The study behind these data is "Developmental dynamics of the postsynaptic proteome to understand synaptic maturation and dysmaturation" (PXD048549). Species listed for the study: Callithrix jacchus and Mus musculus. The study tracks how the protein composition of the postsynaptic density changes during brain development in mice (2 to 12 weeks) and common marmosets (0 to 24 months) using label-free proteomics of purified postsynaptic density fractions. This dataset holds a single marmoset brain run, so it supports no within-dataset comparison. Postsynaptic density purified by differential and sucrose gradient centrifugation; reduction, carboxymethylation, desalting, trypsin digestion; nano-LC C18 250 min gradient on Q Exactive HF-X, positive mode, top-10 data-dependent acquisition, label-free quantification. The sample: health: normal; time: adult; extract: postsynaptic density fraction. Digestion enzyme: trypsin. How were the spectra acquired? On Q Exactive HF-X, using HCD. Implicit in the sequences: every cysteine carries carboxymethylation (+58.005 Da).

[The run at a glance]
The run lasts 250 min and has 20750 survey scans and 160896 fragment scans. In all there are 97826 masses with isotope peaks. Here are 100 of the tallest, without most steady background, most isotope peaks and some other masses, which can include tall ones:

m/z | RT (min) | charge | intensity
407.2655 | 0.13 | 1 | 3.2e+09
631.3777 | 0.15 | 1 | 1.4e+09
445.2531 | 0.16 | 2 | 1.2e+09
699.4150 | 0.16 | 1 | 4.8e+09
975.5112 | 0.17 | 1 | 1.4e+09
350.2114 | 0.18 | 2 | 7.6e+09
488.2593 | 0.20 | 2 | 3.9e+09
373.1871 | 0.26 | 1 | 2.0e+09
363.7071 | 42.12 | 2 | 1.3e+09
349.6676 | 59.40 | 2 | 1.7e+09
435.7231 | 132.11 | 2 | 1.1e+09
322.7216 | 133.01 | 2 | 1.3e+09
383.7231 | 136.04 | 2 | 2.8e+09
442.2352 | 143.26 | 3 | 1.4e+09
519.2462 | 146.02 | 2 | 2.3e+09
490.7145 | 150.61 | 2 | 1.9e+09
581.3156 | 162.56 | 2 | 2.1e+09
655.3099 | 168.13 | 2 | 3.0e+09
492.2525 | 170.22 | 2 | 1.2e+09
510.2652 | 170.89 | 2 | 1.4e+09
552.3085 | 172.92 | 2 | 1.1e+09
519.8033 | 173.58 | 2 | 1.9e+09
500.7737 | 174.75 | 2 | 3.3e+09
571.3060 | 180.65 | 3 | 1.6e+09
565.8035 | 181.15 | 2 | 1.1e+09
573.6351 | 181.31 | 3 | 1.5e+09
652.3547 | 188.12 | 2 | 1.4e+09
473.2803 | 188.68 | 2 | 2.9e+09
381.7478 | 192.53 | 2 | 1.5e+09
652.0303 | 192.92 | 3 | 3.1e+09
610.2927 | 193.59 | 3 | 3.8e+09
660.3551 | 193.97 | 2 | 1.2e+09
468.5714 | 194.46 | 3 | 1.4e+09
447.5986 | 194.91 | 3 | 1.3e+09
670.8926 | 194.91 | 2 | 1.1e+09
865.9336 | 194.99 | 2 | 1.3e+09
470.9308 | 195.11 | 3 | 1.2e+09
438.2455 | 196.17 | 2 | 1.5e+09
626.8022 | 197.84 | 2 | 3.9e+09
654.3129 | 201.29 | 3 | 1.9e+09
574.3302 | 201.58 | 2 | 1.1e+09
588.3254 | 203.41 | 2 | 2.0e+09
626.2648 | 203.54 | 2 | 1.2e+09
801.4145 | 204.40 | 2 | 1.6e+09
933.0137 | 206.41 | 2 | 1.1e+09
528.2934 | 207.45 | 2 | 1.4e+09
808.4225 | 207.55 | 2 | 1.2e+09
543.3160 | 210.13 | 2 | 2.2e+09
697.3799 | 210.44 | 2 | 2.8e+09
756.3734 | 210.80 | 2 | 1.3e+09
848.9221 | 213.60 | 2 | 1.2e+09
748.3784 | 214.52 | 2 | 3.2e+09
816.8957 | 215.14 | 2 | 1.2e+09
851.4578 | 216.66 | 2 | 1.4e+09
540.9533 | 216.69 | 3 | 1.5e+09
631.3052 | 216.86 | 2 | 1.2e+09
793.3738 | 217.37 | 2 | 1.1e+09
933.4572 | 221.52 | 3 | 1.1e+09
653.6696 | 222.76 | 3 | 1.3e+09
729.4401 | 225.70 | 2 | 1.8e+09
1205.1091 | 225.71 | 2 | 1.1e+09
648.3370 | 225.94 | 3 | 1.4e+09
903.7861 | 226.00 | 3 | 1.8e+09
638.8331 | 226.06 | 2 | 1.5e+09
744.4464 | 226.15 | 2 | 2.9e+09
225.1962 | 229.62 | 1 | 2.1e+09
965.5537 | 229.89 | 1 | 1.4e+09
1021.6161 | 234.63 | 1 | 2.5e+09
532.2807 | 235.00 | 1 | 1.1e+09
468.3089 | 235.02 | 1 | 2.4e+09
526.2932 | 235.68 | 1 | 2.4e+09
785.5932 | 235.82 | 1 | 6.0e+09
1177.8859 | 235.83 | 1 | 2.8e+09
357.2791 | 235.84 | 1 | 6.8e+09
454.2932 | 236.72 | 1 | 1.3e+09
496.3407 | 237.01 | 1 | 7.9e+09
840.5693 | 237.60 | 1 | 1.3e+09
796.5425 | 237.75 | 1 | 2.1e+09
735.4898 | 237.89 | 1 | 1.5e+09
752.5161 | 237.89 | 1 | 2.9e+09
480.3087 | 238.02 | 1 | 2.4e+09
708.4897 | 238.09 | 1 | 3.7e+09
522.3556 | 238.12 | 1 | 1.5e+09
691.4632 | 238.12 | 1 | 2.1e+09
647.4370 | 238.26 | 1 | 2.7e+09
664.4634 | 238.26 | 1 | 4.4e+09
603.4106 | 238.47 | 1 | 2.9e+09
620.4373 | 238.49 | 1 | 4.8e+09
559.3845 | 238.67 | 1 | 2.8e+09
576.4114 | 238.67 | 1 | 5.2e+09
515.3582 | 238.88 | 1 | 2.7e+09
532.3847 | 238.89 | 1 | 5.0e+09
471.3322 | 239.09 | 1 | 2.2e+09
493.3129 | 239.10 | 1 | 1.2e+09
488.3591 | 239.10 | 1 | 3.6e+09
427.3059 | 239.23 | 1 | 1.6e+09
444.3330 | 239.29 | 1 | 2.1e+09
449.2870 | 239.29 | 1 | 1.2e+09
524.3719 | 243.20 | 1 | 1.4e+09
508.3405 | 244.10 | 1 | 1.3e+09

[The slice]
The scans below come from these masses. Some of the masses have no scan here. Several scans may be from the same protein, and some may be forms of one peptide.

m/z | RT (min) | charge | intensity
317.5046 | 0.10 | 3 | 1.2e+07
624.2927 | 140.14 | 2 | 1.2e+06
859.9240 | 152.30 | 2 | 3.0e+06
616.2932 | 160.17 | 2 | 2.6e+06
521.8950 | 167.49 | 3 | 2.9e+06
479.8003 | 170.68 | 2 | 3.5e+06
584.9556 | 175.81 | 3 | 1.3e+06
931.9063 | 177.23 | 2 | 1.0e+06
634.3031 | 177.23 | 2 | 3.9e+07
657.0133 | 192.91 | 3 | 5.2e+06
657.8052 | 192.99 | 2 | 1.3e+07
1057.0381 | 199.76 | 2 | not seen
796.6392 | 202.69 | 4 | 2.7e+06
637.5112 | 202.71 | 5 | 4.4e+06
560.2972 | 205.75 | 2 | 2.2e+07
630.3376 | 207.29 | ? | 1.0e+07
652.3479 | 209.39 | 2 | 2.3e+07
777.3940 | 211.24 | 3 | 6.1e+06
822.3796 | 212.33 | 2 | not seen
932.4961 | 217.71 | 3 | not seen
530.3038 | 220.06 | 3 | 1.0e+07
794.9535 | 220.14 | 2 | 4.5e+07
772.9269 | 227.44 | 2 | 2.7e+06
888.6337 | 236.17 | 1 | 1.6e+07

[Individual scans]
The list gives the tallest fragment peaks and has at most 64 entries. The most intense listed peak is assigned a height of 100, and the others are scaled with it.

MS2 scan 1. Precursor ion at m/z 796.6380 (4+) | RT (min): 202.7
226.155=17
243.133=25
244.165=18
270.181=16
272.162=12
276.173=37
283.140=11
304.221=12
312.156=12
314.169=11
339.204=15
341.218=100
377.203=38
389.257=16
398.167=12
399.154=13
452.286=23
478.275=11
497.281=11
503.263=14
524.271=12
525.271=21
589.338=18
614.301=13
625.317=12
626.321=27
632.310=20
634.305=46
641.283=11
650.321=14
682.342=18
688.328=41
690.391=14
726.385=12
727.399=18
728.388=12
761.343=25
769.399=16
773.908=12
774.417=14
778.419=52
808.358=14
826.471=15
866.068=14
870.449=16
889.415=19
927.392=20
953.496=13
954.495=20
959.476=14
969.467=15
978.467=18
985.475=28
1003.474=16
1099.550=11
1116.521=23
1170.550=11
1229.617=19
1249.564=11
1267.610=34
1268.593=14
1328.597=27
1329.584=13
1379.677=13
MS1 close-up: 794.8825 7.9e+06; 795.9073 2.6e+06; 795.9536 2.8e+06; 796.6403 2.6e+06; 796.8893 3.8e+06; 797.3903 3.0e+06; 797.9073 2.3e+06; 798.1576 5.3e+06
Candidate: FKLEAPDADELPKAEFDPGQDTYQHPPK
Estimated probability: 99%
Lower-ranked matches: none
Source protein: Aconitate hydratase, mitochondrial (ACO2, U3B8W7)
Matched peaks: 226.155 (y2-H2O), 244.165 (y2), 276.173 (b2), 283.140 (int(PGQ)), 314.169 (int(LEA)), 341.218 (y3), 389.257 (b3), 398.167 (int(DPGQ)), 399.154 (int(PDAD)), 478.275 (y4), 589.338 (b5), 634.305 (y11++), 688.328 (int(PKAEFD)), 769.399 (y6), 870.449 (y7), 889.415 (y24+++), 969.467 (b9-H2O), 985.475 (y8), 1116.521 (b10), 1170.550 (y10), 1229.617 (b11), 1249.564 (y22++), 1267.610 (y11)

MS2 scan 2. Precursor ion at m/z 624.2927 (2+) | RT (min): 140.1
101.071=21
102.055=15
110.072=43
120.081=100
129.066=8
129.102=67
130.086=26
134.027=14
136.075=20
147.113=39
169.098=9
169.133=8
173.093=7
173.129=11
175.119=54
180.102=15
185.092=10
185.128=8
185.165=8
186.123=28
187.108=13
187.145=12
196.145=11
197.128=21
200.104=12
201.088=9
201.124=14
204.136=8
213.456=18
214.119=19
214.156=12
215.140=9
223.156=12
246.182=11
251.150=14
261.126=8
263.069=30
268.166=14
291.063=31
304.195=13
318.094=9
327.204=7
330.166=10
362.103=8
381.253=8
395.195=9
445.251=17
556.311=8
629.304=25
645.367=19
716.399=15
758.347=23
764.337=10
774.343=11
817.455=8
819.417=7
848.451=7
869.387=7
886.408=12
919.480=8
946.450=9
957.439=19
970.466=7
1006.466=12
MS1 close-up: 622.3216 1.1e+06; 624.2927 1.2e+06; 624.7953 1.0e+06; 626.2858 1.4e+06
Candidate: NVLM[Oxidation]CGPPGTGK
Estimated probability: 90%
Lower-ranked matches: none
Source protein: ATPase family AAA domain-containing protein 3A isoform 2 (ATAD3A, U3D8L8)
Matched peaks: 129.102 (y1-H2O), 130.086 (y1-NH3), 147.113 (y1), 186.123 (a2), 187.108 (y2-NH3), 204.136 (y2), 214.119 (b2), 327.204 (b3), 556.311 (y6), 774.343 (y8), 970.466 (y10-CH4SO)

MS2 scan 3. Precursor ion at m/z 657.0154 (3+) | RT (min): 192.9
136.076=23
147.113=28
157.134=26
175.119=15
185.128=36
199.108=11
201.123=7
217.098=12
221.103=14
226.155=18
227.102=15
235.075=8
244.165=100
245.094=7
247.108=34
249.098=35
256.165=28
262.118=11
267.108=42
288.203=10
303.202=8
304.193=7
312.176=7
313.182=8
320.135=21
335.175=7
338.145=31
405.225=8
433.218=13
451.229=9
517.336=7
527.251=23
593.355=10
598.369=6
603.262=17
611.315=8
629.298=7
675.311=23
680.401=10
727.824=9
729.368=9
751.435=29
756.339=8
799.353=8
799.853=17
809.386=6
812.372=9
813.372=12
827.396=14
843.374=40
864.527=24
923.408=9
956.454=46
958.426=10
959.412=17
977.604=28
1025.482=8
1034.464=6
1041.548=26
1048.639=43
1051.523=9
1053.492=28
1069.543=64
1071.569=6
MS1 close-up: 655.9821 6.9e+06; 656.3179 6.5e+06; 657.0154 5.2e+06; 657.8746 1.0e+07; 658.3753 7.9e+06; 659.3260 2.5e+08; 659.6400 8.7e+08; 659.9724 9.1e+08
Candidate: AIAGTLKFNPETDYLMGK
Estimated probability: 90%
Lower-ranked matches: none
Source protein: Aconitate hydratase, mitochondrial (ACO2, U3B8W7)
Matched peaks: 136.076 (immonium Y), 147.113 (y1), 157.134 (a2), 185.128 (b2), 256.165 (b3), 335.175 (y3), 527.251 (y9++), 611.315 (y5), 809.386 (y7-H2O), 827.396 (y7), 1053.492 (y9)

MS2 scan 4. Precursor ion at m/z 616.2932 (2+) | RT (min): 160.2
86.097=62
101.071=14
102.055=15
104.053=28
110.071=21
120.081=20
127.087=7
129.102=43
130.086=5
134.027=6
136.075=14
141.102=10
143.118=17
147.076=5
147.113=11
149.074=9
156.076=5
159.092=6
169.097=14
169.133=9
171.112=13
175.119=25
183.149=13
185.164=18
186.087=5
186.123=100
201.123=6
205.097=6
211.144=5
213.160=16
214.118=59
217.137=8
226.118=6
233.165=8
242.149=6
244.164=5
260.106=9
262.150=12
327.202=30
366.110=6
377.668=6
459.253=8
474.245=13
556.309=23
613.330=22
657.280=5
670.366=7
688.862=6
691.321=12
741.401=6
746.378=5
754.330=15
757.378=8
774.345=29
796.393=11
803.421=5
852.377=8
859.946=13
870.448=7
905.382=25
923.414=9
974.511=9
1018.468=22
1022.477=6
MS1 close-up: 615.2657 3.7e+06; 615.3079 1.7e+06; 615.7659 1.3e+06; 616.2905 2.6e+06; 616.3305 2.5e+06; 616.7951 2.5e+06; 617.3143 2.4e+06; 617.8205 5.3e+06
Compared with scan 2, the neutral mass is about 16.00 Da lighter. Recurring here: scan 2's b2, b3, y1, y6 and y8.
Candidate: NVLMCGPPGTGK
Estimated probability: 99%
Lower-ranked matches: none
Source protein: ATPase family AAA domain-containing protein 3A isoform 2 (ATAD3A, U3D8L8)
Matched peaks: 86.097 (immonium L/I), 104.053 (immonium M), 129.102 (y1-H2O), 130.086 (y1-NH3), 147.113 (y1), 185.164 (int(VL-CO)), 186.123 (a2), 213.160 (int(VL)), 214.118 (b2), 327.202 (b3), 459.253 (y5), 556.309 (y6), 613.330 (y7), 774.345 (y8), 852.377 (b8-H2O), 905.382 (y9), 1018.468 (y10)

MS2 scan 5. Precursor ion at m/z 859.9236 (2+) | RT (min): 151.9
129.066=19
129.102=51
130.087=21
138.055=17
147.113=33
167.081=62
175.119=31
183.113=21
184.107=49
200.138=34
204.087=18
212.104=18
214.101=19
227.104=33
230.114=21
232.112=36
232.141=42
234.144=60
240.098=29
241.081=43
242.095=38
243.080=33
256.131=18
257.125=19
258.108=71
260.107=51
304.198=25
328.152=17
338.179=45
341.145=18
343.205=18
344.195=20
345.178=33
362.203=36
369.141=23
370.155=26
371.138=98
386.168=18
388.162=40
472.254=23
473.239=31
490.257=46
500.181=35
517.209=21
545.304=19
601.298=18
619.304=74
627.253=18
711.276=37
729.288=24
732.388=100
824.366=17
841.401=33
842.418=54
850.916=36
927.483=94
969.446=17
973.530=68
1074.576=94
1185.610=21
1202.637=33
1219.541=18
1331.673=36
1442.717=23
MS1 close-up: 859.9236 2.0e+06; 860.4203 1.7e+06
Candidate: QMQEQTLQLEQQSK
Estimated probability: 99%
Lower-ranked matches: none
Source protein: ATPase family AAA domain-containing protein 3A isoform 2 (ATAD3A, U3D8L8)
Matched peaks: 129.102 (y1-H2O), 130.087 (y1-NH3), 147.113 (y1), 212.104 (int(QT-H2O)), 230.114 (int(QT)), 232.112 (a2), 234.144 (y2), 240.098 (int(QE-H2O)), 242.095 (b2-H2O), 243.080 (b2-NH3), 257.125 (int(QQ)), 258.108 (int(QE)), 260.107 (b2), 344.195 (y3-H2O), 345.178 (y3-NH3), 362.203 (y3), 370.155 (b3-H2O), 371.138 (b3-NH3), 386.168 (int(QEQ)), 388.162 (b3), 472.254 (y4-H2O), 473.239 (y4-NH3), 490.257 (y4), 500.181 (b4-NH3), 517.209 (b4), 601.298 (y5-H2O), 619.304 (y5), 627.253 (b5-H2O), 729.288 (b6-NH3), 732.388 (y6), 850.916 (precursor-H2O++), 969.446 (b8-H2O), 973.530 (y8), 1074.576 (y9), 1185.610 (y10-NH3), 1202.637 (y10), 1331.673 (y11), 1442.717 (y12-NH3)

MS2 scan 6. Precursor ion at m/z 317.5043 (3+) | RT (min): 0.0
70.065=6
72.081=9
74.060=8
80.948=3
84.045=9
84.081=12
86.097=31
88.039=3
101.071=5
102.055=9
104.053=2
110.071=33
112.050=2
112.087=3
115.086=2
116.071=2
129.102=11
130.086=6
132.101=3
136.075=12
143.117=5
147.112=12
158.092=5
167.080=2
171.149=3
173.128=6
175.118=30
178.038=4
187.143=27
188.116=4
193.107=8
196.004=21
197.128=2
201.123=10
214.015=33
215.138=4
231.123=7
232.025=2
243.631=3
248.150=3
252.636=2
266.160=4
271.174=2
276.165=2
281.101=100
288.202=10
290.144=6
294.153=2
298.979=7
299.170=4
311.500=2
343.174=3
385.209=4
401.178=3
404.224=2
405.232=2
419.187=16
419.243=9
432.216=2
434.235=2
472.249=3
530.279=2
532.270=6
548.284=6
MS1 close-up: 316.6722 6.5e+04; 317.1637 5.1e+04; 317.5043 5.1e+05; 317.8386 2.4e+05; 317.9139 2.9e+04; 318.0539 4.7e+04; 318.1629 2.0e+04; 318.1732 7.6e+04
Candidate: HKHEMLR
Estimated probability: 99%
Lower-ranked matches: none
Source protein: ATPase family AAA domain-containing protein 3A isoform 2 (ATAD3A, U3D8L8)
Matched peaks: 84.045 (immonium E-H2O), 84.081 (immonium K-NH3), 86.097 (immonium L/I), 102.055 (immonium E), 104.053 (immonium M), 110.071 (immonium H), 112.087 (immonium R-NH3), 158.092 (y1-NH3), 175.118 (y1), 193.107 (b3-H2O++), 248.150 (b2-H2O), 266.160 (b2), 271.174 (y2-NH3), 288.202 (y2), 311.500 (precursor-H2O+++), 343.174 (y5++), 385.209 (b3-H2O), 419.243 (y3), 530.279 (y4-H2O), 532.270 (b4), 548.284 (y4)

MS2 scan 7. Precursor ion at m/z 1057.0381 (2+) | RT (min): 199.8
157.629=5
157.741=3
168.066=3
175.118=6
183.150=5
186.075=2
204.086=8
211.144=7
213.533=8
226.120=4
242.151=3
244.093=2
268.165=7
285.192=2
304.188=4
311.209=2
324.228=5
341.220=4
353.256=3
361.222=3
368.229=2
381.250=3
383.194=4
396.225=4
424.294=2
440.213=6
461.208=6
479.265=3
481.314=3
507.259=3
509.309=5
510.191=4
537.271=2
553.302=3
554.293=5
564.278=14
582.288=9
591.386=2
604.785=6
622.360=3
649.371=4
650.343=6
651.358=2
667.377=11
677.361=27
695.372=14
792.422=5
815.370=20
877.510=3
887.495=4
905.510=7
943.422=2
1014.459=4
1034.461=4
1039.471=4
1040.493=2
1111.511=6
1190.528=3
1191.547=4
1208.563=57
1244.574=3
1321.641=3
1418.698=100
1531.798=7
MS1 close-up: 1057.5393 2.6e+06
Candidate: GEGAGPLLPLPPAQPGAEGGGDR
Estimated probability: 99%
Lower-ranked matches: none
Source protein: ATPase family AAA domain-containing protein 3A isoform 2 (ATAD3A, U3D8L8)
Matched peaks: 175.118 (y1), 183.150 (int(PL-CO)), 211.144 (int(PL)), 226.120 (int(QP)), 244.093 (b3), 268.165 (int(GPL)), 324.228 (int(PLL)), 381.250 (int(GPLL)), 461.208 (y5), 554.293 (a7), 564.278 (b7-H2O), 582.288 (b7), 604.785 (y13++), 667.377 (a8), 677.361 (b8-H2O), 695.372 (b8), 792.422 (b9), 815.370 (y9), 877.510 (a10), 887.495 (b10-H2O), 905.510 (b10), 943.422 (y10), 1014.459 (y11), 1111.511 (y12), 1191.547 (y13-NH3), 1208.563 (y13), 1321.641 (y14), 1418.698 (y15), 1531.798 (y16)

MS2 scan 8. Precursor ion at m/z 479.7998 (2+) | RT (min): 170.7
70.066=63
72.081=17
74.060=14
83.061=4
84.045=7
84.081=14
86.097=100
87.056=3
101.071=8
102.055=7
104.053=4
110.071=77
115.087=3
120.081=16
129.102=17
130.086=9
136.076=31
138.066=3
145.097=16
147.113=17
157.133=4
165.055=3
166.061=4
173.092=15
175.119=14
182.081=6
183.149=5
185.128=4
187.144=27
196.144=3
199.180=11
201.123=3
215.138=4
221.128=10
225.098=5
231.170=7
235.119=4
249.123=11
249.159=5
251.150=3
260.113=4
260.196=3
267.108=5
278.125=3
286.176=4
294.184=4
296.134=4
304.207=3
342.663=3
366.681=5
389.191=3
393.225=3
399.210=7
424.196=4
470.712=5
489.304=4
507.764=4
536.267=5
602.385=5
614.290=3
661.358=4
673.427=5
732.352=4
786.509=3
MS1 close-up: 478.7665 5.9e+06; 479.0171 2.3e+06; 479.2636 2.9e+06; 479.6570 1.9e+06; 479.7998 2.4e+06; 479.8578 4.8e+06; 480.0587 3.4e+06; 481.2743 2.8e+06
Candidate: TALAIAGTLK
Estimated probability: 90%
Lower-ranked matches: none
Source protein: Aconitate hydratase, mitochondrial (ACO2, U3B8W7)
Matched peaks: 74.060 (a1), 84.081 (immonium K-NH3), 86.097 (immonium L/I), 129.102 (y1-H2O), 130.086 (y1-NH3), 145.097 (a2), 147.113 (y1), 173.092 (b2), 260.196 (y2), 286.176 (b3), 489.304 (y5), 602.385 (y6), 673.427 (y7), 786.509 (y8)

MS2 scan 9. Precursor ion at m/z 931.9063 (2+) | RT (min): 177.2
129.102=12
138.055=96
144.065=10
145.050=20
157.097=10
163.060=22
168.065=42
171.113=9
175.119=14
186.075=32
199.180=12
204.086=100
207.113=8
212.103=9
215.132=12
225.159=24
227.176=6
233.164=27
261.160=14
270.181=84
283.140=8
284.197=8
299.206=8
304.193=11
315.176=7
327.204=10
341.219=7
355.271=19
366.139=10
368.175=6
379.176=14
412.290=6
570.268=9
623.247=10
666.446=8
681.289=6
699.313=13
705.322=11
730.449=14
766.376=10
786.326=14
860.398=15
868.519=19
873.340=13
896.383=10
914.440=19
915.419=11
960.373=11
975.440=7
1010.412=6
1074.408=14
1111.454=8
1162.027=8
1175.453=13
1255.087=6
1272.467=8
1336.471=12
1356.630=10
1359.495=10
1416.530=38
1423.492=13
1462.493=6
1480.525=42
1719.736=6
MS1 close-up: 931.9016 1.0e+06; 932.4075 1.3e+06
Candidate: VGLIGSCTNSSYEDM[Oxidation]GR
Estimated probability: 90%
Lower-ranked matches: none
Source protein: Aconitate hydratase, mitochondrial (ACO2, U3B8W7)
Matched peaks: 129.102 (a2), 157.097 (b2), 175.119 (y1), 270.181 (b3), 284.197 (int(GLI)), 315.176 (y3-CH4SO), 341.219 (int(GLIG)), 379.176 (y3), 623.247 (y5), 873.340 (y7), 960.373 (y8), 1010.412 (y9-CH4SO), 1074.408 (y9), 1175.453 (y10), 1336.471 (y11), 1416.530 (y13-CH4SO), 1423.492 (y12), 1462.493 (y13-H2O), 1480.525 (y13)

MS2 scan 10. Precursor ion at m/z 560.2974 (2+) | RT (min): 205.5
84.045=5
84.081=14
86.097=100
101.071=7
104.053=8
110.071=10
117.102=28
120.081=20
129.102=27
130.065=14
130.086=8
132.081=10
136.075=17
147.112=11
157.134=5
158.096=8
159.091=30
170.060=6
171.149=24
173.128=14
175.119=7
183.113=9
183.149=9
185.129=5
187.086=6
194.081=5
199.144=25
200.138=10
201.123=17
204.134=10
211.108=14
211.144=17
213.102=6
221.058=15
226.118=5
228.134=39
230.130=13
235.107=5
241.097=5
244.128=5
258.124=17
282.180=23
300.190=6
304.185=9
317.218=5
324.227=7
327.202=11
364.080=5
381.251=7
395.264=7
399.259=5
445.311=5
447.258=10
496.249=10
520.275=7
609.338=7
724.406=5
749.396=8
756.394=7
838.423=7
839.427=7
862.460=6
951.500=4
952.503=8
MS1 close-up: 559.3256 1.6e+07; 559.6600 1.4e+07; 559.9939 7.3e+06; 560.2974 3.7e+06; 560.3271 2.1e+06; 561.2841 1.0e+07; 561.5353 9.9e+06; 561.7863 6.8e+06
Candidate: WAIMQELTK
Estimated probability: 90%
Lower-ranked matches: none
Source protein: NADH-ubiquinone oxidoreductase chain 2 (ND2, E1CJB0)
Matched peaks: 84.045 (immonium E-H2O), 84.081 (immonium K-NH3), 86.097 (immonium L/I), 101.071 (immonium Q), 104.053 (immonium M), 129.102 (y1-H2O), 130.086 (y1-NH3), 147.112 (y1), 159.091 (immonium W), 230.130 (a2), 258.124 (b2), 749.396 (y6), 862.460 (y7)

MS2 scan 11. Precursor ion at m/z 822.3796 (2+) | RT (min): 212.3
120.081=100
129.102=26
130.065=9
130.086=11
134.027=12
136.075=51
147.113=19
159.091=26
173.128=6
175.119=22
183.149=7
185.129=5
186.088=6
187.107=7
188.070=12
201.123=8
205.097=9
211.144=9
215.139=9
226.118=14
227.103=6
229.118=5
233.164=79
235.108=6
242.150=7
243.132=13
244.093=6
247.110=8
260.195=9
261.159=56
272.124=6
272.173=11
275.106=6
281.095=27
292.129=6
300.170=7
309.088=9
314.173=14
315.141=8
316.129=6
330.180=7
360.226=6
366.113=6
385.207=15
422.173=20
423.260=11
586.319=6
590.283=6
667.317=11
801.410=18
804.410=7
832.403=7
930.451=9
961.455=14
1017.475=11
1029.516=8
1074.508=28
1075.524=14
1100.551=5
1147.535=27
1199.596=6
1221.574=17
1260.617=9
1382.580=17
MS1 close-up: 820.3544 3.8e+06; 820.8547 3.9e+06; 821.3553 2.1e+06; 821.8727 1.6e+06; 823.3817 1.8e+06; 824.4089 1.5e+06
Candidate: FLCFGSEGGTYYIK picked at isotope +1
Estimated probability: 99%
Lower-ranked matches: none
Source protein: RNA-binding protein Ro60 (RO60, O08848, Mus musculus)
Matched peaks: 120.081 (immonium F), 129.102 (y1-H2O), 130.086 (y1-NH3), 136.075 (immonium Y), 147.113 (y1), 205.097 (int(FG)), 233.164 (a2), 244.093 (int(EGG)), 247.110 (int(LC-CO)), 260.195 (y2), 261.159 (b2), 275.106 (int(LC)), 281.095 (int(CF-CO)), 292.129 (int(FGS)), 309.088 (int(CF)), 366.113 (int(CFG)), 422.173 (b3), 423.260 (y3), 586.319 (y4), 801.410 (y7), 930.451 (y8), 1017.475 (y9), 1074.508 (y10), 1221.574 (y11), 1382.580 (y12)

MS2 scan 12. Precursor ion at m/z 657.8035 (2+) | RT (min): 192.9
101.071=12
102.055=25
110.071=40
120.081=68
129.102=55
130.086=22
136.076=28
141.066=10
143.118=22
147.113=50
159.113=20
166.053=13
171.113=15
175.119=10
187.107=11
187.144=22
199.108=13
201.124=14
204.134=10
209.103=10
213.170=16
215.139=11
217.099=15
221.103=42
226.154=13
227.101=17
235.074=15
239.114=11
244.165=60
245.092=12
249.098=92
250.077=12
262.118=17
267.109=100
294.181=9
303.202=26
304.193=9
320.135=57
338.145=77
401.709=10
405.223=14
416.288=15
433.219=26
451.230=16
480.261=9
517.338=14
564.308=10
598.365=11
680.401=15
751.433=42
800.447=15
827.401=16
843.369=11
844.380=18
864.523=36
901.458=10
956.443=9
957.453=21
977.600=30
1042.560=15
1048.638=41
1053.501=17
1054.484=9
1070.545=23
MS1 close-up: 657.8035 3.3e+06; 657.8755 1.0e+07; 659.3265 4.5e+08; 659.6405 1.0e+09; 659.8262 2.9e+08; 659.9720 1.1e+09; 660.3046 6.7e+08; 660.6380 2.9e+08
Relative to scan 3, this peptide measures about 654.43 Da lighter. The peaks in common include that scan's y1, y7 and y9.
Candidate: FNPETDYLMGK
Estimated probability: 99%
Lower-ranked matches: none
Source protein: Aconitate hydratase, mitochondrial (ACO2, U3B8W7)
Matched peaks: 102.055 (immonium E), 120.081 (immonium F), 129.102 (y1-H2O), 130.086 (y1-NH3), 136.076 (immonium Y), 147.113 (y1), 187.107 (y2-NH3), 204.134 (y2), 245.092 (b2-NH3), 262.118 (b2), 827.401 (y7), 956.443 (y8), 1053.501 (y9)

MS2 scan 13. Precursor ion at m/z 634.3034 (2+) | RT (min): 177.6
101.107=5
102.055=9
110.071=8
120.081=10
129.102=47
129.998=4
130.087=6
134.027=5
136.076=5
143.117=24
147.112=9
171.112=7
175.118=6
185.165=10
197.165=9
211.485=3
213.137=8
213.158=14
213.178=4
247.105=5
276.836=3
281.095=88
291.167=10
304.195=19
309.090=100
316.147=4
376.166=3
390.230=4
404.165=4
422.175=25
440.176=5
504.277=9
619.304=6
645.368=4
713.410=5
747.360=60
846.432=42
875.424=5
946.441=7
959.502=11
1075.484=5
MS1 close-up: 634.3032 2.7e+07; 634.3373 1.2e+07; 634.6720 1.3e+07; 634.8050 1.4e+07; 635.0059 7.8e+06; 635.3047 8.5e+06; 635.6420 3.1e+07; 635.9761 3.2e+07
Candidate: CFIVGADNVGSK
Estimated probability: 99%
Lower-ranked matches: none
Source protein: 60S acidic ribosomal protein P0 (RPLP0, F6WAG2)
Matched peaks: 101.107 (immonium K), 120.081 (immonium F), 129.102 (y1-H2O), 130.087 (y1-NH3), 134.027 (a1), 147.112 (y1), 185.165 (int(IV-CO)), 213.158 (int(IV)), 281.095 (a2), 291.167 (y3), 309.090 (b2), 390.230 (y4), 404.165 (b3-H2O), 422.175 (b3), 504.277 (y5), 619.304 (y6), 747.360 (y8), 846.432 (y9), 959.502 (y10)

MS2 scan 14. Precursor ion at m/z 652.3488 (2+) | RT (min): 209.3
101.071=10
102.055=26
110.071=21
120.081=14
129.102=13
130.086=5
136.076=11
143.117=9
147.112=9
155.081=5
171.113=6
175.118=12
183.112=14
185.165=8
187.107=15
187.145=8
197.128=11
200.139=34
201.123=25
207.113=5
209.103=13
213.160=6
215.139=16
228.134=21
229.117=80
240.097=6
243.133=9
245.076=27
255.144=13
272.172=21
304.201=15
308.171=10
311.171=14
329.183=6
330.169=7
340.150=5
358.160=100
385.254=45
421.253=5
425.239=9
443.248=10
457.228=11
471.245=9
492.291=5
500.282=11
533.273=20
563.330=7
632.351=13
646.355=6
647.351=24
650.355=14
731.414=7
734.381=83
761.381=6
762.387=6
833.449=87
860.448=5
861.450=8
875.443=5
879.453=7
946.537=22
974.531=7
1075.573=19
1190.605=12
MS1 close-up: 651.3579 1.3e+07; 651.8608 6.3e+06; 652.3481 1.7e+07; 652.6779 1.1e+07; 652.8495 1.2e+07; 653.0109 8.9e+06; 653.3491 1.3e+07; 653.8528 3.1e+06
Candidate: IDEIVSFDLPR
Estimated probability: 99%
Lower-ranked matches: none
Source protein: ATPase family AAA domain-containing protein 3A isoform 2 (ATAD3A, U3D8L8)
Matched peaks: 102.055 (immonium E), 120.081 (immonium F), 175.118 (y1), 185.165 (int(IV-CO)), 187.107 (int(VS)), 201.123 (a2), 213.160 (int(IV)), 215.139 (int(EI-CO)), 229.117 (b2), 243.133 (int(EI)), 245.076 (int(DE)), 255.144 (y2-NH3), 272.172 (y2), 330.169 (a3), 340.150 (b3-H2O), 358.160 (b3), 385.254 (y3), 443.248 (a4), 457.228 (int(DEIV)), 471.245 (b4), 500.282 (y4), 647.351 (y5), 734.381 (y6), 833.449 (y7), 946.537 (y8), 1075.573 (y9), 1190.605 (y10)
Probable second peptide in the scan: AHVLAASVEQATENFLEK (3+, m/z 653.01): 147.112 (y1), 209.103 (b2), 308.171 (b3), 421.253 (b4), 492.291 (b5), 563.330 (b6)

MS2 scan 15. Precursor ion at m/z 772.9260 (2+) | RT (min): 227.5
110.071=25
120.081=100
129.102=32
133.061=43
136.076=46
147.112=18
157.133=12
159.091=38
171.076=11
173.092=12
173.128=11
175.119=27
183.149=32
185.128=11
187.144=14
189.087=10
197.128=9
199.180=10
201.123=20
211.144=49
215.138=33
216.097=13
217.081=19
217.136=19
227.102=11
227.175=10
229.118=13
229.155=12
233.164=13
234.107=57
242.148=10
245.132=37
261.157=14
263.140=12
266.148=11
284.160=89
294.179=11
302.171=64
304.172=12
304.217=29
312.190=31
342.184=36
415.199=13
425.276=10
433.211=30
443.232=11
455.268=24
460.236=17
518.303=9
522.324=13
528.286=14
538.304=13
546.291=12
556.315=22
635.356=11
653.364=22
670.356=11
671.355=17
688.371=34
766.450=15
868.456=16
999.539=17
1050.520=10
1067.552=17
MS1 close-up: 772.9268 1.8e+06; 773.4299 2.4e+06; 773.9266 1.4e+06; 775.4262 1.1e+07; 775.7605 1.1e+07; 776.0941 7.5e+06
Candidate: STLMLPLTPLMLTN
Estimated probability: 99%
Lower-ranked matches: none
Source protein: NADH-ubiquinone oxidoreductase chain 2 (ND2, E1CJB0)
Matched peaks: 133.061 (y1), 171.076 (b2-H2O), 189.087 (b2), 216.097 (y2-H2O), 217.081 (y2-NH3), 234.107 (y2), 284.160 (b3-H2O), 294.179 (int(PLT-H2O)), 302.171 (b3), 312.190 (int(PLT)), 342.184 (int(MLP)), 415.199 (b4-H2O), 425.276 (int(LPLT)), 433.211 (b4), 443.232 (int(TPLM)), 455.268 (int(LMLP)), 518.303 (a5), 522.324 (int(PLTPL)), 528.286 (b5-H2O), 546.291 (b5), 556.315 (int(PLMLT)), 653.364 (int(PLTPLM)), 670.356 (y6-H2O), 671.355 (y6-NH3), 688.371 (y6), 999.539 (y9)

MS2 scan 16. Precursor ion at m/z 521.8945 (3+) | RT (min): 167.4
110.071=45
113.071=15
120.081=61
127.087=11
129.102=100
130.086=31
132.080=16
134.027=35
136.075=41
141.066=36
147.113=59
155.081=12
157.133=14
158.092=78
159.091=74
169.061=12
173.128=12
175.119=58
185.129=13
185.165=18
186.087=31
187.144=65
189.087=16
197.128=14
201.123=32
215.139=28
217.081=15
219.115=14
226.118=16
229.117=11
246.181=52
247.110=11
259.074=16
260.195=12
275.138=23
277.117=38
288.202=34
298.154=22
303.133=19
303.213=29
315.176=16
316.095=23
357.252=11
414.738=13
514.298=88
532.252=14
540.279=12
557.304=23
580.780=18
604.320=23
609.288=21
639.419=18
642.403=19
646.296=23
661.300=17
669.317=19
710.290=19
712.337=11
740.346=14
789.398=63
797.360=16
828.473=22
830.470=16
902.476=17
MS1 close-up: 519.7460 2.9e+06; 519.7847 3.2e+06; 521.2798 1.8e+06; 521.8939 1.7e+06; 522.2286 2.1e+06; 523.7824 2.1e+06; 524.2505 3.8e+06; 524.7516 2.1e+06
Candidate: NACGPCIGQWDRK
Estimated probability: 99%
Lower-ranked matches: none
Source protein: Aconitate hydratase, mitochondrial (ACO2, U3B8W7)
Matched peaks: 129.102 (y1-H2O), 130.086 (y1-NH3), 147.113 (y1), 158.092 (a2), 159.091 (immonium W), 169.061 (b2-NH3), 186.087 (b2), 303.213 (y2), 316.095 (int(CGP)), 532.252 (y8++), 580.780 (y9++), 604.320 (y4), 609.288 (y10++), 789.398 (y6), 902.476 (y7)

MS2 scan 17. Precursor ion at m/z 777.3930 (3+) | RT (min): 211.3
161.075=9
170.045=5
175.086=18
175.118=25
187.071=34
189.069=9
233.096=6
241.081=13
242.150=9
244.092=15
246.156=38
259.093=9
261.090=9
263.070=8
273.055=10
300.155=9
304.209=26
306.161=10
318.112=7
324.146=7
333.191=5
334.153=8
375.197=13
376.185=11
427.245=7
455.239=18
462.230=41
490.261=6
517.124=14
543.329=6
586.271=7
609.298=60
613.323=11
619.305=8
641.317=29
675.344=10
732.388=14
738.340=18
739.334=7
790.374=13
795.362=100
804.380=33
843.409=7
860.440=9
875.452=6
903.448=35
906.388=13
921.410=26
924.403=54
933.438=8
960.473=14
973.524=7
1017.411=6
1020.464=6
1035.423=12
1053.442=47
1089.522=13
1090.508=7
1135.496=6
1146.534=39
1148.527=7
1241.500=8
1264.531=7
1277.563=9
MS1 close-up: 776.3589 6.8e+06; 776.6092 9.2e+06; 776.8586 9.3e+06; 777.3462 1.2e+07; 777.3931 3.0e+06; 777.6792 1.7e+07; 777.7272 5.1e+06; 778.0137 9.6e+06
Compared with scan 5, the neutral mass is about 611.32 Da heavier. Shared peaks include scan 5's y4, y5, y6 and y8.
Candidate: DALQLAQMQEQTLQLEQQSK
Estimated probability: 90%
Lower-ranked matches: none
Source protein: ATPase family AAA domain-containing protein 3A isoform 2 (ATAD3A, U3D8L8)
Matched peaks: 187.071 (b2), 300.155 (b3), 490.261 (y4), 619.305 (y5), 732.388 (y6), 843.409 (y7-NH3), 860.440 (y7), 973.524 (y8)
Probable second peptide in the scan: AFVHWYVGEGMEEGEFSEAR (3+, m/z 777.34): 175.118 (y1), 246.156 (y2), 375.197 (y3), 455.239 (b4), 462.230 (y4), 609.298 (y5), 641.317 (b5), 738.340 (y6), 795.362 (y7), 804.380 (b6), 903.448 (b7), 924.403 (y8), 960.473 (b8), 1053.442 (y9), 1146.534 (b10), 1241.500 (y11)

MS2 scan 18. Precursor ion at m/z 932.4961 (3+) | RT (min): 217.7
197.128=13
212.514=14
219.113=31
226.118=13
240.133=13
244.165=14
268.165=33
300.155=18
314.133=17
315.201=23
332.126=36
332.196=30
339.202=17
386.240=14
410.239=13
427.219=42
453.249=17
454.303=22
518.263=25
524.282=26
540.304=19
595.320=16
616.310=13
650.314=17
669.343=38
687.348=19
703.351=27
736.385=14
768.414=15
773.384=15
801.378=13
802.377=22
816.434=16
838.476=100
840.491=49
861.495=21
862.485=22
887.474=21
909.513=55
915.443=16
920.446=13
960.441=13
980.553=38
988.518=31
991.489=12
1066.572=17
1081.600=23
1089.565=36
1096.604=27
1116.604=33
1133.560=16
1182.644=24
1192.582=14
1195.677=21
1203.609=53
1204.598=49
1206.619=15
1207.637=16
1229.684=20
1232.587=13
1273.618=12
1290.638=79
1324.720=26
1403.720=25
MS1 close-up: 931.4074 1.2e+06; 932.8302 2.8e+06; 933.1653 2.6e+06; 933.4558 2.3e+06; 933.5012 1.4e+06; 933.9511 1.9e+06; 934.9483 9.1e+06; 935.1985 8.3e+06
Candidate: AFLADPSAFAAAAPVAAATTAAPAAAAAAPAK
Estimated probability: 99%
Lower-ranked matches: none
Source protein: 60S acidic ribosomal protein P0 (RPLP0, F6WAG2)
Matched peaks: 219.113 (b2), 240.133 (int(AAP)), 268.165 (int(APV)), 300.155 (int(LAD)), 315.201 (y3), 332.196 (b3), 339.202 (int(AAPV)), 386.240 (y4), 410.239 (int(PVAAA)), 518.263 (b5), 773.384 (b8), 838.476 (y10), 909.513 (y11), 920.446 (b9), 980.553 (y12), 991.489 (b10), 1081.600 (y13), 1133.560 (b12), 1182.644 (y14), 1204.598 (b13), 1324.720 (y16)
Probable second peptide in the scan: AVCMLSNTTAIAEAWAR (2+, m/z 933.45): 332.126 (b3), 703.351 (y6), 816.434 (y7), 887.474 (y8), 988.518 (y9), 1089.565 (y10), 1203.609 (y11), 1290.638 (y12), 1403.720 (y13)

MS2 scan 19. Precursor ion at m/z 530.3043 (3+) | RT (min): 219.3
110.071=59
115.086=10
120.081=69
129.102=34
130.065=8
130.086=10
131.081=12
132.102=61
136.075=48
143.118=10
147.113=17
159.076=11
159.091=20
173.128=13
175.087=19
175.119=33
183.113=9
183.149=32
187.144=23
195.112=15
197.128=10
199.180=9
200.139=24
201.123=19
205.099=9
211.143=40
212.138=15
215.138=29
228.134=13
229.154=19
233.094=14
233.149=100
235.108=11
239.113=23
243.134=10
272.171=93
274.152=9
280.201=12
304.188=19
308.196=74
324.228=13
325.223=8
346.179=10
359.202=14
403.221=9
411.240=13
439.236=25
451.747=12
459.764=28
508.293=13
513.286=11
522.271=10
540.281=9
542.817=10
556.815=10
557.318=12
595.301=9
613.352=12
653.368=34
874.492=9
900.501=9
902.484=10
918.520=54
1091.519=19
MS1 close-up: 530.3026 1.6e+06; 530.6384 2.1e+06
Candidate: HTKPMPLLPPLMTL
Estimated probability: 99%
Lower-ranked matches: none
Source protein: NADH-ubiquinone oxidoreductase chain 2 (ND2, E1CJB0)
Matched peaks: 110.071 (immonium H), 132.102 (y1), 215.138 (y2-H2O), 233.149 (y2), 239.113 (b2), 308.196 (int(LPP)), 324.228 (int(PLL)), 346.179 (y3-H2O), 403.221 (b7++), 439.236 (int(PMPL)), 459.764 (b8++), 508.293 (b9++), 540.281 (int(PPLMT)), 556.815 (b10++), 557.318 (b10++ M+1), 595.301 (b5), 613.352 (b11++), 653.368 (y6-H2O), 900.501 (b8-H2O), 918.520 (b8)

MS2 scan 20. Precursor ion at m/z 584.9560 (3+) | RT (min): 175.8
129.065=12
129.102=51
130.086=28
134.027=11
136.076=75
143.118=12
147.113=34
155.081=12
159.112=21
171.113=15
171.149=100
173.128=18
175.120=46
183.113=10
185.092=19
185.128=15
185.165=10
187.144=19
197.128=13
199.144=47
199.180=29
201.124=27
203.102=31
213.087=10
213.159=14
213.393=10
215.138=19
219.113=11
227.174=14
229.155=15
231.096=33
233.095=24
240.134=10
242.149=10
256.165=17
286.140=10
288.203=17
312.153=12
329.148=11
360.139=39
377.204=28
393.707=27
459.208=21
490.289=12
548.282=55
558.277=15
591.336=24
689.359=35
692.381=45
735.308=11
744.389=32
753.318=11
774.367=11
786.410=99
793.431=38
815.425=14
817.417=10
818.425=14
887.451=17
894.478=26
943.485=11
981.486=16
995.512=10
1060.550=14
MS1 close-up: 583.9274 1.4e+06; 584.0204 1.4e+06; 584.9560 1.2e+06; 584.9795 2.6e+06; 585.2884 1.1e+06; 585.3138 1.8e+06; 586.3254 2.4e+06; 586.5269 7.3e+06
Candidate: CKSQFTITPGSEQIR
Estimated probability: 90%
Lower-ranked matches: none
Source protein: Aconitate hydratase, mitochondrial (ACO2, U3B8W7)
Matched peaks: 134.027 (a1), 175.120 (y1), 288.203 (y2), 393.707 (y7++), 689.359 (y6), 735.308 (b6-H2O), 753.318 (b6), 786.410 (y7), 887.451 (y8)
Probable second peptide in the scan: VVTEEVTTTTTTITEK (3+, m/z 584.98): 147.113 (y1), 199.144 (b2), 377.204 (y3), 490.289 (y4), 558.277 (b5), 591.336 (y5), 692.381 (y6), 793.431 (y7), 894.478 (y8)

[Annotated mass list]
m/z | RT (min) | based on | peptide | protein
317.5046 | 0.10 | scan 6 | HKHEMLR | ATAD3A
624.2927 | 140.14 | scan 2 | NVLM[Oxidation]CGPPGTGK | ATAD3A
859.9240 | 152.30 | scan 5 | QMQEQTLQLEQQSK | ATAD3A
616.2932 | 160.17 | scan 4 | NVLMCGPPGTGK | ATAD3A
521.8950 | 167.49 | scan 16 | NACGPCIGQWDRK | ACO2
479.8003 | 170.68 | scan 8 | TALAIAGTLK | ACO2
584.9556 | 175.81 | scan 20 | CKSQFTITPGSEQIR | ACO2
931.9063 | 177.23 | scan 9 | VGLIGSCTNSSYEDM[Oxidation]GR | ACO2
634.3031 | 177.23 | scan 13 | CFIVGADNVGSK | RPLP0
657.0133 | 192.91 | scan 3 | AIAGTLKFNPETDYLMGK | ACO2
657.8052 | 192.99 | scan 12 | FNPETDYLMGK | ACO2
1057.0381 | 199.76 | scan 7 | GEGAGPLLPLPPAQPGAEGGGDR | ATAD3A
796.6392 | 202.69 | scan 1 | FKLEAPDADELPKAEFDPGQDTYQHPPK | ACO2
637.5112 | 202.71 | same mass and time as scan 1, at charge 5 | FKLEAPDADELPKAEFDPGQDTYQHPPK | ACO2
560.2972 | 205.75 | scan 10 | WAIMQELTK | ND2
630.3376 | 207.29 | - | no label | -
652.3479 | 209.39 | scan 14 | IDEIVSFDLPR | ATAD3A
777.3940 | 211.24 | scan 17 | DALQLAQMQEQTLQLEQQSK | ATAD3A
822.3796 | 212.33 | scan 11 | FLCFGSEGGTYYIK picked at isotope +1 | RO60
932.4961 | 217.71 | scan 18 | AFLADPSAFAAAAPVAAATTAAPAAAAAAPAK | RPLP0
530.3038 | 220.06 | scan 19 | HTKPMPLLPPLMTL | ND2
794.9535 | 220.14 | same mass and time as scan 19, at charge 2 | HTKPMPLLPPLMTL | ND2
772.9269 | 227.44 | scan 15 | STLMLPLTPLMLTN | ND2
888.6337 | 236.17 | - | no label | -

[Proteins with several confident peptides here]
- Scans 1, 3, 8, 9, 12, 16 and 20: 7 peptides of Aconitate hydratase, mitochondrial (ACO2, U3B8W7). These scans cover residues 379-395, 410-424, 446-458, 497-517 and 522-549 of its 780 residues.
- Scans 2, 4, 5, 6, 7, 14 and 17: 6 peptides of ATPase family AAA domain-containing protein 3A isoform 2 (ATAD3A, U3D8L8). These scans cover residues 13-35, 73-92, 182-188, 347-358 and 467-477 of its 586 residues.
- Scans 10, 15 and 19: 3 peptides of NADH-ubiquinone oxidoreductase chain 2 (ND2, E1CJB0). These scans cover residues 264-272 and 319-346 of its 346 residues.
- Scans 13 and 18: 2 peptides of 60S acidic ribosomal protein P0 (RPLP0, F6WAG2). These scans cover residues 27-38 and 267-298 of its 318 residues.